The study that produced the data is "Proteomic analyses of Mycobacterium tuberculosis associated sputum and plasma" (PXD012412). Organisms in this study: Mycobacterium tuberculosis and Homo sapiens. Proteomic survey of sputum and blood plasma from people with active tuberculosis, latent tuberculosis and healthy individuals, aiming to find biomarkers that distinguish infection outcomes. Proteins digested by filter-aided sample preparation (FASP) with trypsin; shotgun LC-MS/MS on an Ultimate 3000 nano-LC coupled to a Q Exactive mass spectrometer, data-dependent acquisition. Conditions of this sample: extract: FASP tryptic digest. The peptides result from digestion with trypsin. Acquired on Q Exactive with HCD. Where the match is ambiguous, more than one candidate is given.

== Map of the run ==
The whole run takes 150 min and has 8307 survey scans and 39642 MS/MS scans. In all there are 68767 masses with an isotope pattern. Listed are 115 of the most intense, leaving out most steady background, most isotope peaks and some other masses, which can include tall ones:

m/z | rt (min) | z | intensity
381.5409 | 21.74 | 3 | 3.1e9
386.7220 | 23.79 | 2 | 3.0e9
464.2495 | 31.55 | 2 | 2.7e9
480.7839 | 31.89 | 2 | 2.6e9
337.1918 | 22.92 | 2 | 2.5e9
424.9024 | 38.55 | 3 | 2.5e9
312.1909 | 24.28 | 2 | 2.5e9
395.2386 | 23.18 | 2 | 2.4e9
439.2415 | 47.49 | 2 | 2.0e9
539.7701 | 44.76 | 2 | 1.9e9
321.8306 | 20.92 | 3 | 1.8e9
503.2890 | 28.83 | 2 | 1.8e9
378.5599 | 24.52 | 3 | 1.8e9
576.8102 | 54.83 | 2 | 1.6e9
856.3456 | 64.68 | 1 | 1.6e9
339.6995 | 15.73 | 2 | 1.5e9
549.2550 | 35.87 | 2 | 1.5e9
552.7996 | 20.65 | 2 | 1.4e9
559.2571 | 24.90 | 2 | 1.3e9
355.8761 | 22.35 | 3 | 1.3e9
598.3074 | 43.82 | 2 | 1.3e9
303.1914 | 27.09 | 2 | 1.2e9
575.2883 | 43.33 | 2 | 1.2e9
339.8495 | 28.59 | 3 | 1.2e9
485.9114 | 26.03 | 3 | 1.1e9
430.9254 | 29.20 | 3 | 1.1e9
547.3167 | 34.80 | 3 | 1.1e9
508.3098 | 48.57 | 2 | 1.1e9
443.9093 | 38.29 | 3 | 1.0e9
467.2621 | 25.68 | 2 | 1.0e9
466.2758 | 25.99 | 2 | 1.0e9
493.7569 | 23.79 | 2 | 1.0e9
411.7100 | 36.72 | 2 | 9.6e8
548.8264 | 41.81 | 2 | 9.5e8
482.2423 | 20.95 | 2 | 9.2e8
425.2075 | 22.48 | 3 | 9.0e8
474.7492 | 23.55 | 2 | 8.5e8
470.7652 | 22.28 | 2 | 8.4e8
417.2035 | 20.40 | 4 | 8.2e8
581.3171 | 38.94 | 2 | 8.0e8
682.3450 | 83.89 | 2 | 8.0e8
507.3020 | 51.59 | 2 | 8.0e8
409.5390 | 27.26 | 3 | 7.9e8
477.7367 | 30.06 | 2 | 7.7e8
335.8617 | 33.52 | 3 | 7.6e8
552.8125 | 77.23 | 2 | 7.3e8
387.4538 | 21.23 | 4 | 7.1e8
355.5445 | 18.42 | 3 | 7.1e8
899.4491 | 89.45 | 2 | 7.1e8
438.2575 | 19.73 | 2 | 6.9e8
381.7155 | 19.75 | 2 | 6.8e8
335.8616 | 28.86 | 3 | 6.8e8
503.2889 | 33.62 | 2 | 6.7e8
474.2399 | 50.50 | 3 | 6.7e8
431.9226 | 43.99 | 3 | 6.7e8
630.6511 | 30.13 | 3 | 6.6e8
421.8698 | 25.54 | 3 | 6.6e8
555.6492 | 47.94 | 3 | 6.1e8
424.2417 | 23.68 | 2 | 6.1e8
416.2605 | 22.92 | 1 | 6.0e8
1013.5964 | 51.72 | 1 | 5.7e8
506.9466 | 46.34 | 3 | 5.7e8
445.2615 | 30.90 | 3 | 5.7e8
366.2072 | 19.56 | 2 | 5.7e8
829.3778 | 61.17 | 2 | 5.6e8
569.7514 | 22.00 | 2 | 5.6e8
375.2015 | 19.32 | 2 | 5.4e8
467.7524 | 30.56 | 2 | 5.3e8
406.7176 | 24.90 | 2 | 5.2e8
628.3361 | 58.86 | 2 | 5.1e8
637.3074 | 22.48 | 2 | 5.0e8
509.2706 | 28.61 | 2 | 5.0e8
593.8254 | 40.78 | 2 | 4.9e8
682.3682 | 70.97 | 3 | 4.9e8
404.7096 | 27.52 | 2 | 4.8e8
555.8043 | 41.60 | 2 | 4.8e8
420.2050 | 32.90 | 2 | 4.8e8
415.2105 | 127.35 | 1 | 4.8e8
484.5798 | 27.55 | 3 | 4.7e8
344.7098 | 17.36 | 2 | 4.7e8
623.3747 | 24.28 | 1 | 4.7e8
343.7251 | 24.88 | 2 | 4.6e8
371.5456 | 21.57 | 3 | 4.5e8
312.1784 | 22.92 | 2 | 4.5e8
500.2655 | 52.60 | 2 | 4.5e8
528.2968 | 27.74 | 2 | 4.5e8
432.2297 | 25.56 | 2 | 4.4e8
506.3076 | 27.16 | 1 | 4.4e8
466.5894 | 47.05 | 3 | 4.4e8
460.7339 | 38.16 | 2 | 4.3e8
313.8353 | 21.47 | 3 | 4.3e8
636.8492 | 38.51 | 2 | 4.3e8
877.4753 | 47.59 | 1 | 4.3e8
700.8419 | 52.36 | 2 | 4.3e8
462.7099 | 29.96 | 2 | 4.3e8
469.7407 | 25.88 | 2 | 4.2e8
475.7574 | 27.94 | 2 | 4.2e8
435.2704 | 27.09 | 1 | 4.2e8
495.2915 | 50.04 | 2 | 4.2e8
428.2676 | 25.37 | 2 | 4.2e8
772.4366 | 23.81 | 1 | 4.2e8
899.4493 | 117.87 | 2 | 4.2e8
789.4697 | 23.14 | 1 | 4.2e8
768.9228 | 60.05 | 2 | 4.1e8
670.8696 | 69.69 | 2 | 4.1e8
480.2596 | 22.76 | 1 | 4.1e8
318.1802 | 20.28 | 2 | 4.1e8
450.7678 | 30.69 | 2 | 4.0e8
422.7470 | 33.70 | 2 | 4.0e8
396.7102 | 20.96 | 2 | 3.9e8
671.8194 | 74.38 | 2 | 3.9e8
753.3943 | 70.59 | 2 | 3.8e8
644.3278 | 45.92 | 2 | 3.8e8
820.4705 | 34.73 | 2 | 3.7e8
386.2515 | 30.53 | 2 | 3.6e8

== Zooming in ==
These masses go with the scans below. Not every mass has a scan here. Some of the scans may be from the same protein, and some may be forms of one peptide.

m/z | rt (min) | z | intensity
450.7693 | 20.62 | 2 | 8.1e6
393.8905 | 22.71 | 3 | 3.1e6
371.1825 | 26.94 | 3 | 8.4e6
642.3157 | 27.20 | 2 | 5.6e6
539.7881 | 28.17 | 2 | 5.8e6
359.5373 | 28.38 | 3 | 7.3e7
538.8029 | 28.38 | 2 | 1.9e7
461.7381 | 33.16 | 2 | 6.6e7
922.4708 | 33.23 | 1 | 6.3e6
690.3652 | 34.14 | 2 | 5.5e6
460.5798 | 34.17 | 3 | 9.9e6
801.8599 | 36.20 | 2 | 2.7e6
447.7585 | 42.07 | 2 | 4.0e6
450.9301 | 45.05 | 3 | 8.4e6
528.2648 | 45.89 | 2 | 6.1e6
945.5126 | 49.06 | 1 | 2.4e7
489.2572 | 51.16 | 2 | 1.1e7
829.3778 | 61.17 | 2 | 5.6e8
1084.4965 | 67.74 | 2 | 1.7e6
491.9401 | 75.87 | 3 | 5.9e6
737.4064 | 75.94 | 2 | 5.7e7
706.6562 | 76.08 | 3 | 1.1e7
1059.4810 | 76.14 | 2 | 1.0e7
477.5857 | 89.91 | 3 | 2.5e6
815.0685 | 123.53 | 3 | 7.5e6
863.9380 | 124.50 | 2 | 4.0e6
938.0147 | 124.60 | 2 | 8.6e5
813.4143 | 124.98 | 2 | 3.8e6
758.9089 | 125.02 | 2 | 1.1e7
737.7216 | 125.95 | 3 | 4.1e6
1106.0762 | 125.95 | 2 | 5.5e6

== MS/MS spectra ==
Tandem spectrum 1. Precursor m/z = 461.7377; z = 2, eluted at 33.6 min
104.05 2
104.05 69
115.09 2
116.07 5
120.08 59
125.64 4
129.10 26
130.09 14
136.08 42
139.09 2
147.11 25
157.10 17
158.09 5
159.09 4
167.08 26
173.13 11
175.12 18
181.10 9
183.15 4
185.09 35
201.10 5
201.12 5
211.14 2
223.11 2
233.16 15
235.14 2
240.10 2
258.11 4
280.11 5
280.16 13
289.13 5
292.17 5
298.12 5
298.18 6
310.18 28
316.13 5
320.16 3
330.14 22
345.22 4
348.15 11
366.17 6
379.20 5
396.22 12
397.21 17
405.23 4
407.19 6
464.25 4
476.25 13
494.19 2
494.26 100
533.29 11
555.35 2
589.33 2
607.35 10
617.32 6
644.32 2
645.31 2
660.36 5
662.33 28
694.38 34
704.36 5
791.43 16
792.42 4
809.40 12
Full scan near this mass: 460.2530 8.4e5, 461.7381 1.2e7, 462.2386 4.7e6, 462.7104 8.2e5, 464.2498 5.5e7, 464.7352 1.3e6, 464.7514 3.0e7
Best hit: MPSLPSYK (firm, 99%)
Peak identities:
| m/z | ion |
|---|---|
| 104.05 | imm. M |
| 129.10 | y1-H2O+ |
| 130.09 | y1-NH3+ |
| 136.08 | imm. Y |
| 147.11 | y1+ |
| 157.10 | internal PS-CO |
| 167.08 | internal PS-H2O |
| 173.13 | internal SL-CO |
| 183.15 | internal LP-CO |
| 185.09 | internal PS |
| 201.10 | a2+ |
| 201.12 | internal SL |
| 211.14 | internal LP |
| 280.16 | internal PSL-H2O |
| 292.17 | y2-H2O+ |
| 298.12 | b3-H2O+ |
| 298.18 | internal PSL |
| 310.18 | y2+ |
| 316.13 | b3+ |
| 330.14 | internal PSY-H2O |
| 348.15 | internal PSY |
| 379.20 | y3-H2O+ |
| 396.22 | y7++ |
| 397.21 | y3+ |
| 476.25 | y4-H2O+ |
| 494.26 | y4+ |
| 589.33 | y5-H2O+ |
| 607.35 | y5+ |
| 694.38 | y6+ |
| 791.43 | y7+ |

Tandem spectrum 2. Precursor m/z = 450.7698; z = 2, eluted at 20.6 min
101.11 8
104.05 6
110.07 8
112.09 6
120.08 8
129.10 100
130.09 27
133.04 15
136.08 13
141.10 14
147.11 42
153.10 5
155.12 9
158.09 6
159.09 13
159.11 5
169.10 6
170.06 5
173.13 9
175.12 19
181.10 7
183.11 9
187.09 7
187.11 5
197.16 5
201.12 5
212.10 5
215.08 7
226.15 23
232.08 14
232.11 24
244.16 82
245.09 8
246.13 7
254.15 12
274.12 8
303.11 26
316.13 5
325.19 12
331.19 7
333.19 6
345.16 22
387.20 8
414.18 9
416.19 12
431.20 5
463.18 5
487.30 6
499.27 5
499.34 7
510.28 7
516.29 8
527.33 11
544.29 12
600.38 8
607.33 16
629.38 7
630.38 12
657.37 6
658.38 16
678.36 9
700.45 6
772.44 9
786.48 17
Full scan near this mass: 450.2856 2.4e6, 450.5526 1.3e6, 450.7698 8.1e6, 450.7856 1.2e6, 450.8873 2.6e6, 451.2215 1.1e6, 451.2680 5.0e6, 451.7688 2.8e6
Best hit: KAAC[Carbamidomethyl]LLPK (firm, 99%)
Peak identities:
| m/z | ion |
|---|---|
| 101.11 | a1+ |
| 129.10 | y1-H2O+ |
| 130.09 | y1-NH3+ |
| 133.04 | imm. C(cam) |
| 147.11 | y1+ |
| 183.11 | b2-NH3+ |
| 226.15 | y2-H2O+ |
| 244.16 | y2+ |
| 254.15 | b3-NH3+ |
| 303.11 | internal AAC[Carbamidomethyl] |
| 345.16 | internal AC[Carbamidomethyl]L |
| 387.20 | internal C[Carbamidomethyl]LL |
| 414.18 | b4-NH3+ |
| 416.19 | internal AAC[Carbamidomethyl]L |
| 431.20 | b4+ |
| 516.29 | a5+ |
| 544.29 | b5+ |
| 629.38 | a6+ |
| 657.37 | b6+ |
| 772.44 | y7+ |

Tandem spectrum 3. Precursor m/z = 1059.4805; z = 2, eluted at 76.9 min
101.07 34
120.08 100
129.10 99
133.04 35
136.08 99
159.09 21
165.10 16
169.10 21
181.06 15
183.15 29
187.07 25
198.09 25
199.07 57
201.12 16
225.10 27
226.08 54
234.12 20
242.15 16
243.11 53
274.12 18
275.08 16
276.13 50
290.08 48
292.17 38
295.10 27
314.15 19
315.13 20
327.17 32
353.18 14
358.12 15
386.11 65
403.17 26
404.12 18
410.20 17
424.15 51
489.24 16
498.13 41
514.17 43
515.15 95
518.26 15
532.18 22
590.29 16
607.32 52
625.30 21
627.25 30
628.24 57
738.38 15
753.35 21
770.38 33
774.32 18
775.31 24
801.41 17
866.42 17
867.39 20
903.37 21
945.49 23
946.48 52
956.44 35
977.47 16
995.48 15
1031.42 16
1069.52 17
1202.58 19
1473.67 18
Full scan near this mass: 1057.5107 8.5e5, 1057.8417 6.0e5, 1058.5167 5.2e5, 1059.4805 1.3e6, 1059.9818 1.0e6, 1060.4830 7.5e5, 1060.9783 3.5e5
Best hit: QNC[Carbamidomethyl]ELFEQLGEYKFQNA (good, 90%)
Peak identities:
| m/z | ion |
|---|---|
| 101.07 | a1+ |
| 120.08 | imm. F |
| 133.04 | imm. C(cam) |
| 136.08 | imm. Y |
| 187.07 | y2-NH3+ |
| 225.10 | b2-H2O+ |
| 226.08 | b2-NH3+ |
| 242.15 | internal QL |
| 243.11 | b2+ |
| 275.08 | internal NC[Carbamidomethyl] |
| 276.13 | internal FQ |
| 290.08 | internal C[Carbamidomethyl]E |
| 292.17 | internal YK |
| 314.15 | y3-H2O+ |
| 315.13 | y3-NH3+ |
| 386.11 | b3-NH3+ |
| 404.12 | internal NC[Carbamidomethyl]E |
| 514.17 | b4-H2O+ |
| 515.15 | b4-NH3+ |
| 532.18 | b4+ |
| 590.29 | y5-NH3+ |
| 607.32 | y5+ |
| 627.25 | b5-H2O+ |
| 628.24 | b5-NH3+ |
| 753.35 | y6-NH3+ |
| 770.38 | y6+ |
| 774.32 | b6-H2O+ |
| 775.31 | b6-NH3+ |
| 903.37 | b7-H2O+ |
| 956.44 | y8+ |
| 1031.42 | b8-H2O+ |
| 1069.52 | y9+ |

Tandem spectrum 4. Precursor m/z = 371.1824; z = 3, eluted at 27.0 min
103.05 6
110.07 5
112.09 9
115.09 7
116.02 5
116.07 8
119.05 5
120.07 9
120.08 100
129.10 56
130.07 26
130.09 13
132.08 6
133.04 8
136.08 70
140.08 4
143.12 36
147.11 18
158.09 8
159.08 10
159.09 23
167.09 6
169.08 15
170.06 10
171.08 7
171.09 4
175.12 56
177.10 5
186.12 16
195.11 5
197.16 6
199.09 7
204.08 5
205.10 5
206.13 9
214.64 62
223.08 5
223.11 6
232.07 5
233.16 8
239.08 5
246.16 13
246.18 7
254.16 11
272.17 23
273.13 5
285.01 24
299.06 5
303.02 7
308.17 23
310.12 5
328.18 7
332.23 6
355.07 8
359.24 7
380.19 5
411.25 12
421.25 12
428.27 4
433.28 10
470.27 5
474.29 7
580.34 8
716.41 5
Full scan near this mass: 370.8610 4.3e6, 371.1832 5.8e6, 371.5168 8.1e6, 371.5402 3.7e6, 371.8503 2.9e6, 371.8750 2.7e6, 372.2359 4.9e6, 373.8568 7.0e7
Best hit: NWAC[Carbamidomethyl]FTGKK (firm, 99%)
Peak identities:
| m/z | ion |
|---|---|
| 120.08 | imm. F |
| 129.10 | y1-H2O+ |
| 130.09 | y1-NH3+ |
| 133.04 | imm. C(cam) |
| 147.11 | y1+ |
| 159.09 | imm. W |
| 273.13 | a2+ |
| 332.23 | y3+ |
| 433.28 | y4+ |
| 580.34 | y5+ |

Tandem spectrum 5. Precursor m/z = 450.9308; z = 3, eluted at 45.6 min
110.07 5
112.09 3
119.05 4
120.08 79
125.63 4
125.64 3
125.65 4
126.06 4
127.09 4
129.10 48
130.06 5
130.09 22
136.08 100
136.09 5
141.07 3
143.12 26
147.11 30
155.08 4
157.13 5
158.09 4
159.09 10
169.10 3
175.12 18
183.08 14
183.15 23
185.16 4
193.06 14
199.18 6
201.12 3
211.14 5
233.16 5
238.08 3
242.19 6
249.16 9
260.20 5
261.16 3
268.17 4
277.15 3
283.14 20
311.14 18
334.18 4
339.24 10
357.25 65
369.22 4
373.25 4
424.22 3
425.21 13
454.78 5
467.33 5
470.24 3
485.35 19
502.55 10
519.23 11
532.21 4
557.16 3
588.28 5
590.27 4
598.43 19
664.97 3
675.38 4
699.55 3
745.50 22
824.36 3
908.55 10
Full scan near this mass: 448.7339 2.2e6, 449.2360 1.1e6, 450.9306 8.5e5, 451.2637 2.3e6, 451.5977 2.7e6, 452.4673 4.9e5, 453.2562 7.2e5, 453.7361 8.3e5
Best hit: unidentified

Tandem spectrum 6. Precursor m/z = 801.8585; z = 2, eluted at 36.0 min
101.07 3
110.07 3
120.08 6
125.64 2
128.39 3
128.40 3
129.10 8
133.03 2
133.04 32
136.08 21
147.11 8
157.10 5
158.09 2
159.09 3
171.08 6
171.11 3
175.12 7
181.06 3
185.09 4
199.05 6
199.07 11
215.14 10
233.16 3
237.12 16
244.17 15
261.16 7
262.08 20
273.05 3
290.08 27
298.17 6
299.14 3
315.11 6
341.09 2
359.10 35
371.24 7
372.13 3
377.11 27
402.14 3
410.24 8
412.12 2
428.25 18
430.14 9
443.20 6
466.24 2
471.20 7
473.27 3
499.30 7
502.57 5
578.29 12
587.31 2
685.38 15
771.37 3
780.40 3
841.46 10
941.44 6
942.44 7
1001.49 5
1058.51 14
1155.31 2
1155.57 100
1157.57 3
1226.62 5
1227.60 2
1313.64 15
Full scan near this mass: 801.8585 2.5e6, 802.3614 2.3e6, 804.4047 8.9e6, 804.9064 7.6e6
Best hit: C[Carbamidomethyl]ESAPGC[Carbamidomethyl]GVWQRPV (firm, 99%)
Peak identities:
| m/z | ion |
|---|---|
| 101.07 | imm. Q |
| 129.10 | internal GV-CO |
| 133.04 | a1+ |
| 157.10 | internal GV |
| 159.09 | imm. W |
| 215.14 | y2+ |
| 262.08 | a2+ |
| 290.08 | b2+ |
| 315.11 | internal PGC[Carbamidomethyl] |
| 359.10 | b3-H2O+ |
| 371.24 | y3+ |
| 372.13 | internal PGC[Carbamidomethyl]G |
| 377.11 | b3+ |
| 430.14 | b4-H2O+ |
| 471.20 | internal PGC[Carbamidomethyl]GV |
| 499.30 | y4+ |
| 578.29 | y10++ |
| 685.38 | y5+ |
| 841.46 | y7+ |
| 1001.49 | y8+ |
| 1058.51 | y9+ |
| 1155.57 | y10+ |
| 1313.64 | y12+ |

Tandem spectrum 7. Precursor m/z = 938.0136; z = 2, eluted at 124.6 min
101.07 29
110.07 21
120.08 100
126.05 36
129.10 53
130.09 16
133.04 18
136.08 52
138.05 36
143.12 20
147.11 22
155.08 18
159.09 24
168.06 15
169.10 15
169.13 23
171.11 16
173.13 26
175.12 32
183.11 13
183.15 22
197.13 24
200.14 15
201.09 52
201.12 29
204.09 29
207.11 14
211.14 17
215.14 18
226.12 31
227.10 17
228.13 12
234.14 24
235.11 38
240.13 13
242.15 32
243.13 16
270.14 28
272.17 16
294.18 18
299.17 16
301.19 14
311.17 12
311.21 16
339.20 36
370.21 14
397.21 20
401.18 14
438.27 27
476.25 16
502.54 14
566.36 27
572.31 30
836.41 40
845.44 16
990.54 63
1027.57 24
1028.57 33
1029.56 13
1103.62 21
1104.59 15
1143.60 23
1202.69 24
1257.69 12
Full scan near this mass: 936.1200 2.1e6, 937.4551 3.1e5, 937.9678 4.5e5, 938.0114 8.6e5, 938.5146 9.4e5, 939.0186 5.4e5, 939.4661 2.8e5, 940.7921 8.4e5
Best hit: YALQLQQIQGLISSIEA (speculative, 30%) / none of these (fair, 70%)
Peak identities:
| m/z | ion |
|---|---|
| 101.07 | imm. Q |
| 136.08 | imm. Y |
| 201.09 | y2-H2O+ |
| 207.11 | a2+ |
| 235.11 | b2+ |
| 476.25 | b4+ |
| 572.31 | b5-NH3+ |
| 845.44 | b7+ |
| 1143.60 | b10+ |

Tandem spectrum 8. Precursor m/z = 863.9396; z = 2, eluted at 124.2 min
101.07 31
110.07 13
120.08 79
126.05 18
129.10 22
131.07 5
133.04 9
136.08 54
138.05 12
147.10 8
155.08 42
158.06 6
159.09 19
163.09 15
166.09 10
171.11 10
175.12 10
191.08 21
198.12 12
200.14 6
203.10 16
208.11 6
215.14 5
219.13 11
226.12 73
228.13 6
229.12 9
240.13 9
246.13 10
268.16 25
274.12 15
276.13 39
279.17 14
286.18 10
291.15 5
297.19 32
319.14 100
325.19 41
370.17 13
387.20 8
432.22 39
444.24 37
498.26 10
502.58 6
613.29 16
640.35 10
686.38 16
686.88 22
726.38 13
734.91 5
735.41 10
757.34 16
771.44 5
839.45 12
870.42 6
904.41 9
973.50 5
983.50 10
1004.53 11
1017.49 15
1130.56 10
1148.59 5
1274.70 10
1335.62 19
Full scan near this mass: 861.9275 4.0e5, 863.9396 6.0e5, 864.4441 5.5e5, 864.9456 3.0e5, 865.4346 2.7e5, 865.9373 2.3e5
Best hit: ATLVC[Carbamidomethyl]LISDFYPGAVT (fair, 70%) / none of these (speculative, 30%)
Peak identities:
| m/z | ion |
|---|---|
| 120.08 | imm. F |
| 133.04 | imm. C(cam) |
| 136.08 | imm. Y |
| 155.08 | b2-H2O+ |
| 219.13 | y2+ |
| 226.12 | internal PGA |
| 228.13 | internal GAV |
| 268.16 | b3-H2O+ |
| 286.18 | b3+ |
| 325.19 | internal PGAV |
| 387.20 | internal C[Carbamidomethyl]LI |
| 444.24 | y5+ |
| 640.35 | b6-H2O+ |
| 771.44 | b7+ |
| 973.50 | b9+ |

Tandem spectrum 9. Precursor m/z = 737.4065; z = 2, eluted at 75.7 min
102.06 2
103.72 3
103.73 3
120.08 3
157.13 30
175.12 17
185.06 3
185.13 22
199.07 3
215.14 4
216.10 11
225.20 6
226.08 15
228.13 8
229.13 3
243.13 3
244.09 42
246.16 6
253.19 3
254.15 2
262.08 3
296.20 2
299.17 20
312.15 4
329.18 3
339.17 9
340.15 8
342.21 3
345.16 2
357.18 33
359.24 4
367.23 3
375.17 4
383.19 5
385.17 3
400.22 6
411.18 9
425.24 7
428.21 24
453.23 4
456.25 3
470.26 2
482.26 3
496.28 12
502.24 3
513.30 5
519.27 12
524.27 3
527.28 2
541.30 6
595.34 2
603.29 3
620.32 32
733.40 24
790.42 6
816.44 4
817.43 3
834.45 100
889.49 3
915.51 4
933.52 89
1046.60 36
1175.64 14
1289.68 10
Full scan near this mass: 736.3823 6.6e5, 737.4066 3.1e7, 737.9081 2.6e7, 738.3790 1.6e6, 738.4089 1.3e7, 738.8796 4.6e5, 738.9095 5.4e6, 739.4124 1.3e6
Best hit: LALADGVTMQVTVR (good, 90%)
Peak identities:
| m/z | ion |
|---|---|
| 157.13 | a2+ |
| 175.12 | y1+ |
| 185.13 | b2+ |
| 228.13 | internal QV |
| 244.09 | internal ADG |
| 329.18 | internal QVT |
| 357.18 | internal LADG |
| 513.30 | a6+ |
| 541.30 | b6+ |
| 733.40 | y6+ |
| 816.44 | y7-H2O+ |
| 817.43 | y7-NH3+ |
| 834.45 | y7+ |
| 915.51 | y8-H2O+ |
| 933.52 | y8+ |
| 1289.68 | y12+ |

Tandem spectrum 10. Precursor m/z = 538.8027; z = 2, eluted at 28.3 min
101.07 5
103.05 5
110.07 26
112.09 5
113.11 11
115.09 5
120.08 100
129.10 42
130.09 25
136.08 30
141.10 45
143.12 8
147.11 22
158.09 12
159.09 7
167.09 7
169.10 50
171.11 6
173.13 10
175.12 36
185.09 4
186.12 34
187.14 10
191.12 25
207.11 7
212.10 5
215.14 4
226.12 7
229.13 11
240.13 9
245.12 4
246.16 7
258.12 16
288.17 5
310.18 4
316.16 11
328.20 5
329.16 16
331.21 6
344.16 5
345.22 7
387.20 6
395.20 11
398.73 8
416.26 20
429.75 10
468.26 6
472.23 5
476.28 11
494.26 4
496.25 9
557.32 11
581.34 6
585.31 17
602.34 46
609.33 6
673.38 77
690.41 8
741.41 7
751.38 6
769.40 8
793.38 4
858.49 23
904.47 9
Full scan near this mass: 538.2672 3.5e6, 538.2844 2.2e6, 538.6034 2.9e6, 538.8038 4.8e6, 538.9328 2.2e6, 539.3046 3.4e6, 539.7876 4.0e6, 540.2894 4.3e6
Best hit: AFK[Carbamidomethyl]AWAVAR (good, 85%) / none of these (speculative, 15%)
Peak identities:
| m/z | ion |
|---|---|
| 112.09 | imm. R-NH3 |
| 120.08 | imm. F |
| 143.12 | internal AV-CO |
| 158.09 | y1-NH3+ |
| 159.09 | imm. W |
| 171.11 | internal AV |
| 175.12 | y1+ |
| 191.12 | a2+ |
| 229.13 | y2-NH3+ |
| 246.16 | y2+ |
| 258.12 | internal AW |
| 328.20 | y3-NH3+ |
| 329.16 | internal AWA |
| 345.22 | y3+ |
| 387.20 | b3-NH3+ |
| 416.26 | y4+ |
| 429.75 | y7++ |
| 585.31 | y5-NH3+ |
| 602.34 | y5+ |
| 673.38 | y6+ |
| 858.49 | y7+ |

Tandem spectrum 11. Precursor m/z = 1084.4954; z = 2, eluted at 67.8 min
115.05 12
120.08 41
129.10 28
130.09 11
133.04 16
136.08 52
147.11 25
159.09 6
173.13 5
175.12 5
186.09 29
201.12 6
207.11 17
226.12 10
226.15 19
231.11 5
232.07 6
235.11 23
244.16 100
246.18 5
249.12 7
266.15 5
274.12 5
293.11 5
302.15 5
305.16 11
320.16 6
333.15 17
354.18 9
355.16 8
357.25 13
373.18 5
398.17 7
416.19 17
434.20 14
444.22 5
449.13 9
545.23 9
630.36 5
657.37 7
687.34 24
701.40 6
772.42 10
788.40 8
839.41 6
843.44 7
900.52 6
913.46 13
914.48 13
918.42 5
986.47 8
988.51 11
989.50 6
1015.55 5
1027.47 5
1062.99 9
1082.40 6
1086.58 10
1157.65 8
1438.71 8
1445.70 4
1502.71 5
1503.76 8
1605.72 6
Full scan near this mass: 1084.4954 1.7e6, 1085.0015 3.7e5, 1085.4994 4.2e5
Best hit: [Carbamyl]-AAFTEC[Carbamidomethyl]C[Carbamidomethyl]QAADKAAC[Carbamidomethyl]LLPK (good, 90%)
Peak identities:
| m/z | ion |
|---|---|
| 115.05 | b1+ |
| 120.08 | imm. F |
| 129.10 | y1-H2O+ |
| 130.09 | y1-NH3+ |
| 133.04 | imm. C(cam) |
| 147.11 | y1+ |
| 186.09 | b2+ |
| 226.15 | y2-H2O+ |
| 231.11 | internal FT-H2O |
| 232.07 | internal AC[Carbamidomethyl] |
| 244.16 | y2+ |
| 249.12 | internal FT |
| 274.12 | internal C[Carbamidomethyl]L |
| 302.15 | internal AFT-H2O |
| 305.16 | a3+ |
| 320.16 | internal AFT |
| 333.15 | b3+ |
| 357.25 | y3+ |
| 416.19 | b4-H2O+ |
| 434.20 | b4+ |
| 449.13 | internal C[Carbamidomethyl]C[Carbamidomethyl]Q |
| 545.23 | b5-H2O+ |
| 630.36 | y5+ |
| 701.40 | y6+ |
| 900.52 | y8+ |
| 918.42 | y16++ |
| 1015.55 | y9+ |
| 1027.47 | y18++ |
| 1082.40 | b9+ |
| 1086.58 | y10+ |
| 1157.65 | y11+ |
| 1445.70 | y13+ |

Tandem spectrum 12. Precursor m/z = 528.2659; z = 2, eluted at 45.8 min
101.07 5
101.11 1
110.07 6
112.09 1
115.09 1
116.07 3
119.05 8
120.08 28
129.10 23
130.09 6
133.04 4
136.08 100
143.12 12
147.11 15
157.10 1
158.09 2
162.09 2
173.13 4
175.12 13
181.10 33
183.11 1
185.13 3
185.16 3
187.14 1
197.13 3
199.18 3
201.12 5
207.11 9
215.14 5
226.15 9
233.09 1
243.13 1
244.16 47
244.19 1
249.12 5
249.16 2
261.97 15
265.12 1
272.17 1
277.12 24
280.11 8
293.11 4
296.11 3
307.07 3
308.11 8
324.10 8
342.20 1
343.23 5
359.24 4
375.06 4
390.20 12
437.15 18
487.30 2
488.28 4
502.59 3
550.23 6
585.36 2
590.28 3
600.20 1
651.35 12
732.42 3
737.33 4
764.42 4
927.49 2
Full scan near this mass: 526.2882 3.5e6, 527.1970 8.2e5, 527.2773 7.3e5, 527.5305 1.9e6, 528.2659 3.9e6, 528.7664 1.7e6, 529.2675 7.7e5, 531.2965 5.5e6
Best hit: YC[Carbamidomethyl]FEIVPK (firm, 99%)
Peak identities:
| m/z | ion |
|---|---|
| 101.11 | imm. K |
| 120.08 | imm. F |
| 129.10 | y1-H2O+ |
| 130.09 | y1-NH3+ |
| 133.04 | imm. C(cam) |
| 136.08 | imm. Y |
| 147.11 | y1+ |
| 197.13 | internal VP |
| 215.14 | internal EI-CO |
| 226.15 | y2-H2O+ |
| 243.13 | internal EI |
| 244.16 | y2+ |
| 249.12 | internal FE-CO |
| 277.12 | internal FE |
| 280.11 | internal C[Carbamidomethyl]F-CO |
| 296.11 | a2+ |
| 308.11 | internal C[Carbamidomethyl]F |
| 324.10 | b2+ |
| 343.23 | y3+ |
| 390.20 | internal FEI |
| 437.15 | internal C[Carbamidomethyl]FE |
| 550.23 | internal C[Carbamidomethyl]FEI |
| 585.36 | y5+ |
| 600.20 | b4+ |
| 732.42 | y6+ |

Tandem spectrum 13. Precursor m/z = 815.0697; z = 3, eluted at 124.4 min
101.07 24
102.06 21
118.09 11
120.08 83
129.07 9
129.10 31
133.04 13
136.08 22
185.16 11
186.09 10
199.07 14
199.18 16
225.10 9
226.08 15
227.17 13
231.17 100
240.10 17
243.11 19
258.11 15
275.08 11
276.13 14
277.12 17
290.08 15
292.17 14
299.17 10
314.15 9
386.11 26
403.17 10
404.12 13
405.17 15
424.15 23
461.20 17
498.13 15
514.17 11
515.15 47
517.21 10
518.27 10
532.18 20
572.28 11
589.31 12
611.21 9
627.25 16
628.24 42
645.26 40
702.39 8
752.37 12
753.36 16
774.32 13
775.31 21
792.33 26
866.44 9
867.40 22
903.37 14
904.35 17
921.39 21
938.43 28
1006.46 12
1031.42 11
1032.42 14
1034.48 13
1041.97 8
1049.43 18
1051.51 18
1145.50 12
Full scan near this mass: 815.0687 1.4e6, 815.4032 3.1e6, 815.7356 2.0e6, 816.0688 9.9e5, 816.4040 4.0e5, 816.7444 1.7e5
Best hit: QNC[Carbamidomethyl]ELFEQLGEYKFQNALLV (good, 90%)
Peak identities:
| m/z | ion |
|---|---|
| 101.07 | a1+ |
| 102.06 | imm. E |
| 118.09 | y1+ |
| 120.08 | imm. F |
| 133.04 | imm. C(cam) |
| 136.08 | imm. Y |
| 186.09 | internal NA |
| 199.18 | internal LL-CO |
| 225.10 | b2-H2O+ |
| 226.08 | b2-NH3+ |
| 227.17 | internal LL |
| 231.17 | y2+ |
| 240.10 | internal EQ-H2O |
| 243.11 | b2+ |
| 258.11 | internal EQ |
| 275.08 | internal NC[Carbamidomethyl] |
| 276.13 | internal FQ |
| 277.12 | internal FE |
| 290.08 | internal C[Carbamidomethyl]E |
| 292.17 | internal YK |
| 299.17 | internal QLG |
| 314.15 | internal QNA |
| 386.11 | b3-NH3+ |
| 405.17 | internal FEQ |
| 514.17 | b4-H2O+ |
| 515.15 | b4-NH3+ |
| 517.21 | internal NC[Carbamidomethyl]EL |
| 518.27 | internal KFQN |
| 532.18 | b4+ |
| 627.25 | b5-H2O+ |
| 628.24 | b5-NH3+ |
| 645.26 | b5+ |
| 774.32 | b6-H2O+ |
| 775.31 | b6-NH3+ |
| 792.33 | b6+ |
| 903.37 | b7-H2O+ |
| 904.35 | b7-NH3+ |
| 1031.42 | b8-H2O+ |
| 1032.42 | b8-H2O+ 13C |
| 1049.43 | b8+ |
| 1145.50 | b9-NH3+ |

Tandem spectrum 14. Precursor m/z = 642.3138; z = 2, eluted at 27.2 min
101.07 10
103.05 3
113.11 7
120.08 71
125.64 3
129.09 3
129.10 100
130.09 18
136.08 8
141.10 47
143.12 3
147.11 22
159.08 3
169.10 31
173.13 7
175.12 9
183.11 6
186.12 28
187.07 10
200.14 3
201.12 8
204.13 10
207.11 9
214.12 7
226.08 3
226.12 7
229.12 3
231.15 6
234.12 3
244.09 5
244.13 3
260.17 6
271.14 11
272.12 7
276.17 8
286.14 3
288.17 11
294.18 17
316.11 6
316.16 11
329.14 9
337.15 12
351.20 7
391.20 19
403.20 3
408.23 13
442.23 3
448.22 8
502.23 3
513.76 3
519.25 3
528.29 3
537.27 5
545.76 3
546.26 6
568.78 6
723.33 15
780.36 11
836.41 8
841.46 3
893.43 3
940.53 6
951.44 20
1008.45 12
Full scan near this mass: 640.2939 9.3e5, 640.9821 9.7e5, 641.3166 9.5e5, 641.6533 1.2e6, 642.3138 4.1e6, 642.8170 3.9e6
Best hit: FK[Carbamidomethyl]DLGEENFK (tentative, 40%) / [Carbamidomethyl]-FKDLGEENFK (speculative, 30%) / none of these (speculative, 30%)
The fragments leave the site open.
Peak identities for the leading candidate:
| m/z | ion |
|---|---|
| 120.08 | imm. F |
| 129.10 | y1-H2O+ |
| 130.09 | y1-NH3+ |
| 147.11 | y1+ |
| 276.17 | y2-H2O+ |
| 286.14 | internal DLG |
| 294.18 | y2+ |
| 316.11 | internal GEE |
| 316.16 | b2-NH3+ |
| 391.20 | y3-NH3+ |
| 408.23 | y3+ |
| 448.22 | b3+ |
| 519.25 | y4-H2O+ |
| 537.27 | y4+ |
| 568.78 | y9++ |
| 723.33 | y6+ |
| 836.41 | y7+ |
| 951.44 | y8+ |

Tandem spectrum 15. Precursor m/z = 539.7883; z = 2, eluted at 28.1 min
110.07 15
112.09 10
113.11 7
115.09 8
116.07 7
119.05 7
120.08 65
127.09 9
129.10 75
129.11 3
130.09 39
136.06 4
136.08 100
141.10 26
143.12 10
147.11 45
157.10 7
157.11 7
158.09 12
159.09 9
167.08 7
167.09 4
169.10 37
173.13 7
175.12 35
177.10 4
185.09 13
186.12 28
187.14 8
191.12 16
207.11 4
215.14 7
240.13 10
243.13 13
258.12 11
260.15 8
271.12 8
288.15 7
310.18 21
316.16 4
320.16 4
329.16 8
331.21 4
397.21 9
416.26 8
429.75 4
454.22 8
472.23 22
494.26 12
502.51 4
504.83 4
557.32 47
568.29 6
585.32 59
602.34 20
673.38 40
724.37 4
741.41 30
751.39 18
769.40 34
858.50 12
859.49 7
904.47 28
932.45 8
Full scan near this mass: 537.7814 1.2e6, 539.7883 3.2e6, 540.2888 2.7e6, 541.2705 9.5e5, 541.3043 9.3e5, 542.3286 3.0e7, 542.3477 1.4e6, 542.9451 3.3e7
Relative to scan 1, the neutral mass is about 156.10 Da heavier. The peaks in common include that scan's y1+, y2+, y3+ and y4+. Shifted by that mass: scan 1's b3+ to 472.23 (b4+ here).
Best hit: RMPSLPSYK (firm, 99%)
Peak identities:
| m/z | ion |
|---|---|
| 112.09 | imm. R-NH3 |
| 129.10 | y1-H2O+ |
| 129.11 | a1+ |
| 130.09 | y1-NH3+ |
| 136.08 | imm. Y |
| 147.11 | y1+ |
| 260.15 | a2+ |
| 271.12 | b2-NH3+ |
| 288.15 | b2+ |
| 310.18 | y2+ |
| 397.21 | y3+ |
| 454.22 | b4-H2O+ |
| 472.23 | b4+ |
| 494.26 | y4+ |
| 557.32 | a5+ |
| 568.29 | b5-NH3+ |
| 585.32 | b5+ |
| 741.41 | a7+ |
| 751.39 | b7-H2O+ |
| 769.40 | b7+ |
| 904.47 | y8-H2O+ |
| 932.45 | b8+ |

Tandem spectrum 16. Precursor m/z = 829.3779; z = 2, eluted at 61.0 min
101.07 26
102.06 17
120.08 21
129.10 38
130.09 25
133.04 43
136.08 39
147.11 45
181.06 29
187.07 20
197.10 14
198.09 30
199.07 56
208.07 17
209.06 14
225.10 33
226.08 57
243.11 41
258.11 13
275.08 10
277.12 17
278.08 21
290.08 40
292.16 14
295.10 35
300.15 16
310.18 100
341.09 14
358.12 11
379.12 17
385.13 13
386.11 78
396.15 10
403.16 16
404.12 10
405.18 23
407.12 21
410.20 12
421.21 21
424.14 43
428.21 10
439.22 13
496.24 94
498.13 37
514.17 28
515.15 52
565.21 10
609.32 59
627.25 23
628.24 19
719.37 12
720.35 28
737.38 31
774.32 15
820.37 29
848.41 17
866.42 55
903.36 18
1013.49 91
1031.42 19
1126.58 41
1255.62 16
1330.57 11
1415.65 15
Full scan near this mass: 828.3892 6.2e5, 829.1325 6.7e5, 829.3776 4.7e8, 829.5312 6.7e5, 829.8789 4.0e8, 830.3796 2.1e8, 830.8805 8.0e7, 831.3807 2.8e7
Against scan 3, this peptide measures about 460.21 Da lighter. The peaks in common include scan 3's b2+. Moved by the same mass: scan 3's y5+ to 147.11 (y1+ here), y6+ to 310.18 (y2+ here), y8+ to 496.24 (y4+ here), y9+ to 609.32 (y5+ here).
Best hit: QNC[Carbamidomethyl]ELFEQLGEYK (firm, 99%)
Peak identities:
| m/z | ion |
|---|---|
| 101.07 | a1+ |
| 102.06 | imm. E |
| 120.08 | imm. F |
| 129.10 | y1-H2O+ |
| 130.09 | y1-NH3+ |
| 133.04 | imm. C(cam) |
| 136.08 | imm. Y |
| 147.11 | y1+ |
| 187.07 | internal GE |
| 225.10 | b2-H2O+ |
| 226.08 | b2-NH3+ |
| 243.11 | b2+ |
| 258.11 | internal EQ |
| 275.08 | internal NC[Carbamidomethyl] |
| 277.12 | internal FE |
| 290.08 | internal C[Carbamidomethyl]E |
| 292.16 | y2-H2O+ |
| 300.15 | internal LGE |
| 310.18 | y2+ |
| 385.13 | b3-H2O+ |
| 386.11 | b3-NH3+ |
| 403.16 | internal C[Carbamidomethyl]EL |
| 404.12 | internal NC[Carbamidomethyl]E |
| 405.18 | internal FEQ |
| 421.21 | y3-H2O+ |
| 428.21 | internal EQLG |
| 439.22 | y3+ |
| 496.24 | y4+ |
| 514.17 | b4-H2O+ |
| 515.15 | b4-NH3+ |
| 609.32 | y5+ |
| 627.25 | b5-H2O+ |
| 628.24 | b5-NH3+ |
| 719.37 | y6-H2O+ |
| 720.35 | y6-NH3+ |
| 737.38 | y6+ |
| 774.32 | b6-H2O+ |
| 820.37 | p-H2O++ |
| 848.41 | y7-H2O+ |
| 866.42 | y7+ |
| 903.36 | b7-H2O+ |
| 1013.49 | y8+ |
| 1031.42 | b8-H2O+ |
| 1126.58 | y9+ |
| 1255.62 | y10+ |
| 1330.57 | b11-H2O+ |
| 1415.65 | y11+ |

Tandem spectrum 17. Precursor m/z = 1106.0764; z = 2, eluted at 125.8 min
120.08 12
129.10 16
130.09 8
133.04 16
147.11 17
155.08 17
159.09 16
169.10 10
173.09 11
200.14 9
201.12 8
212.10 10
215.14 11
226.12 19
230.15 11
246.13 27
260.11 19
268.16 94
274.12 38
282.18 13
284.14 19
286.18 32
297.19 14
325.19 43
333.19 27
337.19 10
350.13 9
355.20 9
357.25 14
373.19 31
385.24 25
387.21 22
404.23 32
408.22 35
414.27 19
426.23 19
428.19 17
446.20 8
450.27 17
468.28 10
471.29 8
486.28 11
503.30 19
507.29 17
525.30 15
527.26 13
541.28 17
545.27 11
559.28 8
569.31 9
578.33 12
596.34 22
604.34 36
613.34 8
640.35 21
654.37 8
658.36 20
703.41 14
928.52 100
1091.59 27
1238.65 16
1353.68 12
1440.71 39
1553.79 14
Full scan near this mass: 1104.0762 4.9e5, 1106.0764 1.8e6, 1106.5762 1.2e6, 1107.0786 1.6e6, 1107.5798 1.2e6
Best hit: ATLVC[Carbamidomethyl]LISDFYPGAVTVAWK (firm, 99%)
Peak identities:
| m/z | ion |
|---|---|
| 120.08 | imm. F |
| 129.10 | y1-H2O+ |
| 130.09 | y1-NH3+ |
| 133.04 | imm. C(cam) |
| 147.11 | y1+ |
| 155.08 | b2-H2O+ |
| 159.09 | imm. W |
| 173.09 | b2+ |
| 201.12 | internal IS |
| 215.14 | internal TL |
| 226.12 | internal PGA |
| 246.13 | internal C[Carbamidomethyl]L-CO |
| 260.11 | internal VC[Carbamidomethyl] |
| 268.16 | b3-H2O+ |
| 274.12 | internal C[Carbamidomethyl]L |
| 286.18 | b3+ |
| 325.19 | internal PGAV |
| 333.19 | y2+ |
| 350.13 | internal SDF |
| 357.25 | a4+ |
| 373.19 | internal LVC[Carbamidomethyl] |
| 385.24 | b4+ |
| 387.21 | y3-NH3+ |
| 404.23 | y3+ |
| 426.23 | internal PGAVT |
| 486.28 | internal LVC[Carbamidomethyl]L |
| 503.30 | y4+ |
| 525.30 | internal PGAVTV |
| 527.26 | b5-H2O+ |
| 545.27 | b5+ |
| 604.34 | y5+ |
| 640.35 | b6-H2O+ |
| 658.36 | b6+ |
| 703.41 | y6+ |
| 928.52 | y9+ |
| 1091.59 | y10+ |
| 1238.65 | y11+ |
| 1353.68 | y12+ |
| 1440.71 | y13+ |
| 1553.79 | y14+ |

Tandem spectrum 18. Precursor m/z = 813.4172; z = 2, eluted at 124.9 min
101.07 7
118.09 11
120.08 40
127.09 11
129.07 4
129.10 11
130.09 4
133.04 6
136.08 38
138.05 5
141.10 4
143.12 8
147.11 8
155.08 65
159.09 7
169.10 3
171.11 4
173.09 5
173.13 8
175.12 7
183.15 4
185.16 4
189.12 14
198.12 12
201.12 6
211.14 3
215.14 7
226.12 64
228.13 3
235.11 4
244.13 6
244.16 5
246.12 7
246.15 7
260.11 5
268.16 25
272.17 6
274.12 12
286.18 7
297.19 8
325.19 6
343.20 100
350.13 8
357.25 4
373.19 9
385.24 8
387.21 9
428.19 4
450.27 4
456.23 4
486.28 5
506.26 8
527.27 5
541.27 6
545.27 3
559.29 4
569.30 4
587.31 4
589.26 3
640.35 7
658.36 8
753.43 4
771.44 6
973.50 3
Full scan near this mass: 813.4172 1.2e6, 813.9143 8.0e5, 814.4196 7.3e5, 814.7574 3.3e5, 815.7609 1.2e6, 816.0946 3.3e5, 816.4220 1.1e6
Relative to scan 17, the neutral mass is about 585.32 Da lighter. Recurring here: that scan's b2+, b3+, b4+, b5+ and b6+. Moved by the same mass: that scan's y9+ to 343.20 (y4+ here), y10+ to 506.26 (y5+ here).
Best hit: ATLVC[Carbamidomethyl]LISDFYPGAV (firm, 99%)
Peak identities:
| m/z | ion |
|---|---|
| 101.07 | internal GA-CO |
| 118.09 | y1+ |
| 120.08 | imm. F |
| 129.07 | internal GA |
| 133.04 | imm. C(cam) |
| 136.08 | imm. Y |
| 155.08 | b2-H2O+ |
| 171.11 | y2-H2O+ |
| 173.09 | b2+ |
| 173.13 | internal IS-CO |
| 189.12 | y2+ |
| 201.12 | internal IS |
| 215.14 | internal TL |
| 226.12 | internal PGA |
| 228.13 | y3-H2O+ |
| 260.11 | internal VC[Carbamidomethyl] |
| 268.16 | b3-H2O+ |
| 274.12 | internal C[Carbamidomethyl]L |
| 286.18 | b3+ |
| 325.19 | y4-H2O+ |
| 343.20 | y4+ |
| 350.13 | internal SDF |
| 357.25 | a4+ |
| 373.19 | internal LVC[Carbamidomethyl] |
| 385.24 | b4+ |
| 387.21 | internal C[Carbamidomethyl]LI |
| 486.28 | internal LVC[Carbamidomethyl]L |
| 506.26 | y5+ |
| 527.27 | b5-H2O+ |
| 545.27 | b5+ |
| 640.35 | b6-H2O+ |
| 658.36 | b6+ |
| 753.43 | b7-H2O+ |
| 771.44 | b7+ |
| 973.50 | b9+ |

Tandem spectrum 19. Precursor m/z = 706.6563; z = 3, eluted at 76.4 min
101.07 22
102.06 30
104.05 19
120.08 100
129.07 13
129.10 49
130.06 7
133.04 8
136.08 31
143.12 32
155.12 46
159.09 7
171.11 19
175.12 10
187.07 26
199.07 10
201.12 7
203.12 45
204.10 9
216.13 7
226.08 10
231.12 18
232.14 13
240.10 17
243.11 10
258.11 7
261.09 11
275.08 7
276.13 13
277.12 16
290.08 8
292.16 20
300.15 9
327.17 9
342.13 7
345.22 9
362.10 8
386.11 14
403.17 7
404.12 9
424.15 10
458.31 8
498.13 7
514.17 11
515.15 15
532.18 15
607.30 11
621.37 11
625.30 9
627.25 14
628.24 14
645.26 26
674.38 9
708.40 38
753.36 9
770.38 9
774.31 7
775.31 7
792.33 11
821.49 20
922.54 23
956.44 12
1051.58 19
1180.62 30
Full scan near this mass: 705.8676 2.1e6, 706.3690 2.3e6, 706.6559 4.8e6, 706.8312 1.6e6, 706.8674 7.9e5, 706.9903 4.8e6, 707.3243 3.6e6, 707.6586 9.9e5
The same neutral mass as scan 3, in a different charge state and at about the same time. The peaks in common include that scan's b2+, b4+, y6+ and y8+.
Best hit: QNC[Carbamidomethyl]ELFEQLGEYKFQNA (good, 90%)
Peak identities:
| m/z | ion |
|---|---|
| 101.07 | a1+ |
| 102.06 | imm. E |
| 120.08 | imm. F |
| 133.04 | imm. C(cam) |
| 136.08 | imm. Y |
| 187.07 | y2-NH3+ |
| 204.10 | y2+ |
| 226.08 | b2-NH3+ |
| 243.11 | b2+ |
| 300.15 | internal LGE |
| 386.11 | b3-NH3+ |
| 403.17 | internal C[Carbamidomethyl]EL |
| 404.12 | internal NC[Carbamidomethyl]E |
| 514.17 | b4-H2O+ |
| 515.15 | b4-NH3+ |
| 532.18 | b4+ |
| 627.25 | b5-H2O+ |
| 628.24 | b5-NH3+ |
| 645.26 | b5+ |
| 753.36 | y6-NH3+ |
| 770.38 | y6+ |
| 775.31 | b6-NH3+ |
| 792.33 | b6+ |
| 956.44 | y8+ |

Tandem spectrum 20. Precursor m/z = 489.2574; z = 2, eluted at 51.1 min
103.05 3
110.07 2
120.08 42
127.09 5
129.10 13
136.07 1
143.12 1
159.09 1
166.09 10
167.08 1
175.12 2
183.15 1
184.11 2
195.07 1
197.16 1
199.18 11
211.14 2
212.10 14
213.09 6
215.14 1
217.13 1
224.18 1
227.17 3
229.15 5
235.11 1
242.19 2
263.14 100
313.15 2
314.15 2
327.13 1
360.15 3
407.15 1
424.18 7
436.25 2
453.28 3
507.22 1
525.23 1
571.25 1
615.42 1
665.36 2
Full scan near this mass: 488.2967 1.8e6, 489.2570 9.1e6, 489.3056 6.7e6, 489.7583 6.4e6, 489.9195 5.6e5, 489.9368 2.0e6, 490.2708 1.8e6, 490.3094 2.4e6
Best hit: KIPNPDFF (fair, 75%) / none of these (speculative, 25%)
Peak identities:
| m/z | ion |
|---|---|
| 120.08 | imm. F |
| 166.09 | y1+ |
| 224.18 | b2-H2O+ |
| 242.19 | b2+ |
| 313.15 | y2+ |
| 327.13 | internal NPD |
| 360.15 | internal PDF |
| 424.18 | internal PNPD |
| 436.25 | b4-NH3+ |
| 453.28 | b4+ |
| 507.22 | y4-H2O+ |
| 525.23 | y4+ |
| 571.25 | internal PNPDF |
| 665.36 | b6+ |

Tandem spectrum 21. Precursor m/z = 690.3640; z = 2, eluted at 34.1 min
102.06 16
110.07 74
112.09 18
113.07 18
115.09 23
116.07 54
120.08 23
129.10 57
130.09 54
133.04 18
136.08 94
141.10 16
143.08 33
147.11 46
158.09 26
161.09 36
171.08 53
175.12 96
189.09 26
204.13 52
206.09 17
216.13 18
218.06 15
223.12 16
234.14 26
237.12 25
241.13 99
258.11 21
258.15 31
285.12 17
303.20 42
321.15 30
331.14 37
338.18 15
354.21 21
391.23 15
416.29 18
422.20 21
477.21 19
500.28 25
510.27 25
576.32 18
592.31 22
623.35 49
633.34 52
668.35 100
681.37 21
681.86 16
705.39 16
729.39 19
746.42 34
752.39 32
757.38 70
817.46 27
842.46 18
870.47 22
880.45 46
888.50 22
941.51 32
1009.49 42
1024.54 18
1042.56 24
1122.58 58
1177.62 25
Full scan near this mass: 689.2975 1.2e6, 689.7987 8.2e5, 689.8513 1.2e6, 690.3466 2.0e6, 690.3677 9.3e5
Best hit: TRLEQEIATYR (firm, 99%)
Peak identities:
| m/z | ion |
|---|---|
| 102.06 | imm. E |
| 112.09 | imm. R-NH3 |
| 136.08 | imm. Y |
| 158.09 | y1-NH3+ |
| 175.12 | y1+ |
| 241.13 | b2-NH3+ |
| 258.11 | internal EQ |
| 258.15 | b2+ |
| 321.15 | y2-NH3+ |
| 338.18 | y2+ |
| 354.21 | b3-NH3+ |
| 422.20 | y3-NH3+ |
| 500.28 | b4+ |
| 510.27 | y4+ |
| 623.35 | y5+ |
| 681.37 | p-H2O++ |
| 681.86 | p-NH3++ |
| 729.39 | a6+ |
| 752.39 | y6+ |
| 757.38 | b6+ |
| 870.47 | b7+ |
| 880.45 | y7+ |
| 941.51 | b8+ |
| 1009.49 | y8+ |
| 1024.54 | b9-H2O+ |
| 1042.56 | b9+ |
| 1122.58 | y9+ |

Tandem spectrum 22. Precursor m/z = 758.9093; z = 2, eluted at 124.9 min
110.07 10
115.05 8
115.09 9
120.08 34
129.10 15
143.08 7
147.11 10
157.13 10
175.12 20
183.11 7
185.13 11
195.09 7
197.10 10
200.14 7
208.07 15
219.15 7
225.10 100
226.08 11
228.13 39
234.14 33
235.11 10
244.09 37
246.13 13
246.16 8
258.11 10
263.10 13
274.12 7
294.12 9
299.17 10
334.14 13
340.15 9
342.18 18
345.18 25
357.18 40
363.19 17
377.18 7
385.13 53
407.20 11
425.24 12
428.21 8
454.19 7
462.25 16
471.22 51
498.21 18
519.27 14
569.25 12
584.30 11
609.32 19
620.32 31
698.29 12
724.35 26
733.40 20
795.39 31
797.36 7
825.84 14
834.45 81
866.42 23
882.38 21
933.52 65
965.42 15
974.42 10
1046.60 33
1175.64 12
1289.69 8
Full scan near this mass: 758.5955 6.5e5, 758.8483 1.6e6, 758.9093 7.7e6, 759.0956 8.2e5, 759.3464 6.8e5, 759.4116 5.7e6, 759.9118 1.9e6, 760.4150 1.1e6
Best hit: [Carbamyl]-LALADGVTMQVTVR (speculative, 35%) / none of these (fair, 65%)
Peak identities:
| m/z | ion |
|---|---|
| 129.10 | a1+ |
| 175.12 | y1+ |
| 200.14 | a2+ |
| 228.13 | b2+ |
| 244.09 | internal ADG |
| 357.18 | internal LADG |
| 584.30 | b6+ |
| 733.40 | y6+ |
| 834.45 | y7+ |
| 933.52 | y8+ |
| 1289.69 | y12+ |

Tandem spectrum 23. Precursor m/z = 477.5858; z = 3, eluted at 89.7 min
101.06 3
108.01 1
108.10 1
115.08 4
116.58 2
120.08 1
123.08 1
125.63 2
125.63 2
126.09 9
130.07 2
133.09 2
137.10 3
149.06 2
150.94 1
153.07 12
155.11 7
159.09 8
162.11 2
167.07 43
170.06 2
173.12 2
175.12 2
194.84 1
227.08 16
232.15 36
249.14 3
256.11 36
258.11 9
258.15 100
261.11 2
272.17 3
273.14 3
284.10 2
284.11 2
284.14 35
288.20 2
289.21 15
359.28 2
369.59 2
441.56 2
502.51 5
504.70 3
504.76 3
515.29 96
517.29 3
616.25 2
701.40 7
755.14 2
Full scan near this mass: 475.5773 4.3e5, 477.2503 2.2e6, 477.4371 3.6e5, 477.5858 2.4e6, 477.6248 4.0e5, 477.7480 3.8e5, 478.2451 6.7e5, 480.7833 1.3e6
Best hit: unassigned

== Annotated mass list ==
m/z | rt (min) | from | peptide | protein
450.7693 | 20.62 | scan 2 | KAAC[Carbamidomethyl]LLPK | ALB
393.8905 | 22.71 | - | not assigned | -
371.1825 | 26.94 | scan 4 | NWAC[Carbamidomethyl]FTGKK | CTSC
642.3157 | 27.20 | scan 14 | FK[Carbamidomethyl]DLGEENFK (only a guess) | ALB, if the peptide is right
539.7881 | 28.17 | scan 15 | RMPSLPSYK | TKT
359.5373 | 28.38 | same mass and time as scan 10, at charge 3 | AFK[Carbamidomethyl]AWAVAR | ALB
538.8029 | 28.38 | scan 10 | AFK[Carbamidomethyl]AWAVAR | ALB
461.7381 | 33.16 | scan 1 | MPSLPSYK | TKT
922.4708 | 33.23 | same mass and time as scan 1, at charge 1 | MPSLPSYK | TKT
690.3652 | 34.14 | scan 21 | TRLEQEIATYR | KRT13 (or a close relative), a contaminant
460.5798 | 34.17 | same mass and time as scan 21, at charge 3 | TRLEQEIATYR | KRT13 (or a close relative), a contaminant
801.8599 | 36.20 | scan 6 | C[Carbamidomethyl]ESAPGC[Carbamidomethyl]GVWQRPV | CANX
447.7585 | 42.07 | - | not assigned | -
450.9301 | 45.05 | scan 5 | not assigned | -
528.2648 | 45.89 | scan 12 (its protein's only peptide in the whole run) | YC[Carbamidomethyl]FEIVPK | PTPRJ (rests on one peptide)
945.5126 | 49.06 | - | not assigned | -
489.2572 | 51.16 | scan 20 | KIPNPDFF (uncertain) | CANX, if the peptide is right
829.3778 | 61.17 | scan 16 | QNC[Carbamidomethyl]ELFEQLGEYK | ALB
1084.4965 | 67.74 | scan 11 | [Carbamyl]-AAFTEC[Carbamidomethyl]C[Carbamidomethyl]QAADKAAC[Carbamidomethyl]LLPK | ALB
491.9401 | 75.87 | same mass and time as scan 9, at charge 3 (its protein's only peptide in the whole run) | LALADGVTMQVTVR | COPG2 (rests on one peptide)
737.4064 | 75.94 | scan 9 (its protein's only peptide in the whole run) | LALADGVTMQVTVR | COPG2 (rests on one peptide)
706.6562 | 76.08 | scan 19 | QNC[Carbamidomethyl]ELFEQLGEYKFQNA | ALB
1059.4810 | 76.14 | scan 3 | QNC[Carbamidomethyl]ELFEQLGEYKFQNA | ALB
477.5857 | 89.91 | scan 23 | not assigned | -
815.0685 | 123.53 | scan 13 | QNC[Carbamidomethyl]ELFEQLGEYKFQNALLV | ALB
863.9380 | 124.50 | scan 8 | ATLVC[Carbamidomethyl]LISDFYPGAVT (uncertain) | Immunoglobulin lambda-1 light chain (P0DOX8) (or a close relative), if the peptide is right
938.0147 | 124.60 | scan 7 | YALQLQQIQGLISSIEA (only a guess) | KRT13 (or a close relative), a contaminant, if the peptide is right
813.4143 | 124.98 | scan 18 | ATLVC[Carbamidomethyl]LISDFYPGAV | Immunoglobulin lambda-1 light chain (P0DOX8) (or a close relative)
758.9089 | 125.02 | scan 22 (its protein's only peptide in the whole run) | [Carbamyl]-LALADGVTMQVTVR (only a guess) | COPG2, if the peptide is right (rests on one peptide)
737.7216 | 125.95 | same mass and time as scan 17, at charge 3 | ATLVC[Carbamidomethyl]LISDFYPGAVTVAWK | Immunoglobulin lambda-1 light chain (P0DOX8) (or a close relative)
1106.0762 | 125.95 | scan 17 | ATLVC[Carbamidomethyl]LISDFYPGAVTVAWK | Immunoglobulin lambda-1 light chain (P0DOX8) (or a close relative)

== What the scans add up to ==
- Scans 1 and 15: 2 peptides of Transketolase (TKT, P29401). These scans cover residues 302-310 of its 623 residues.
- Scans 2, 3, 10, 11, 13, 16 and 19: 6 peptides of Albumin (ALB, P02768). These scans cover residues 187-205, 234-242 and 414-433 of its 609 residues. Scan 14 may belong here too.
- Scans 17 and 18: 2 peptides of Immunoglobulin lambda-1 light chain (P0DOX8). These scans cover residues 134-153 of its 216 residues. Each could also come from a close relative. Scan 8 may belong here too.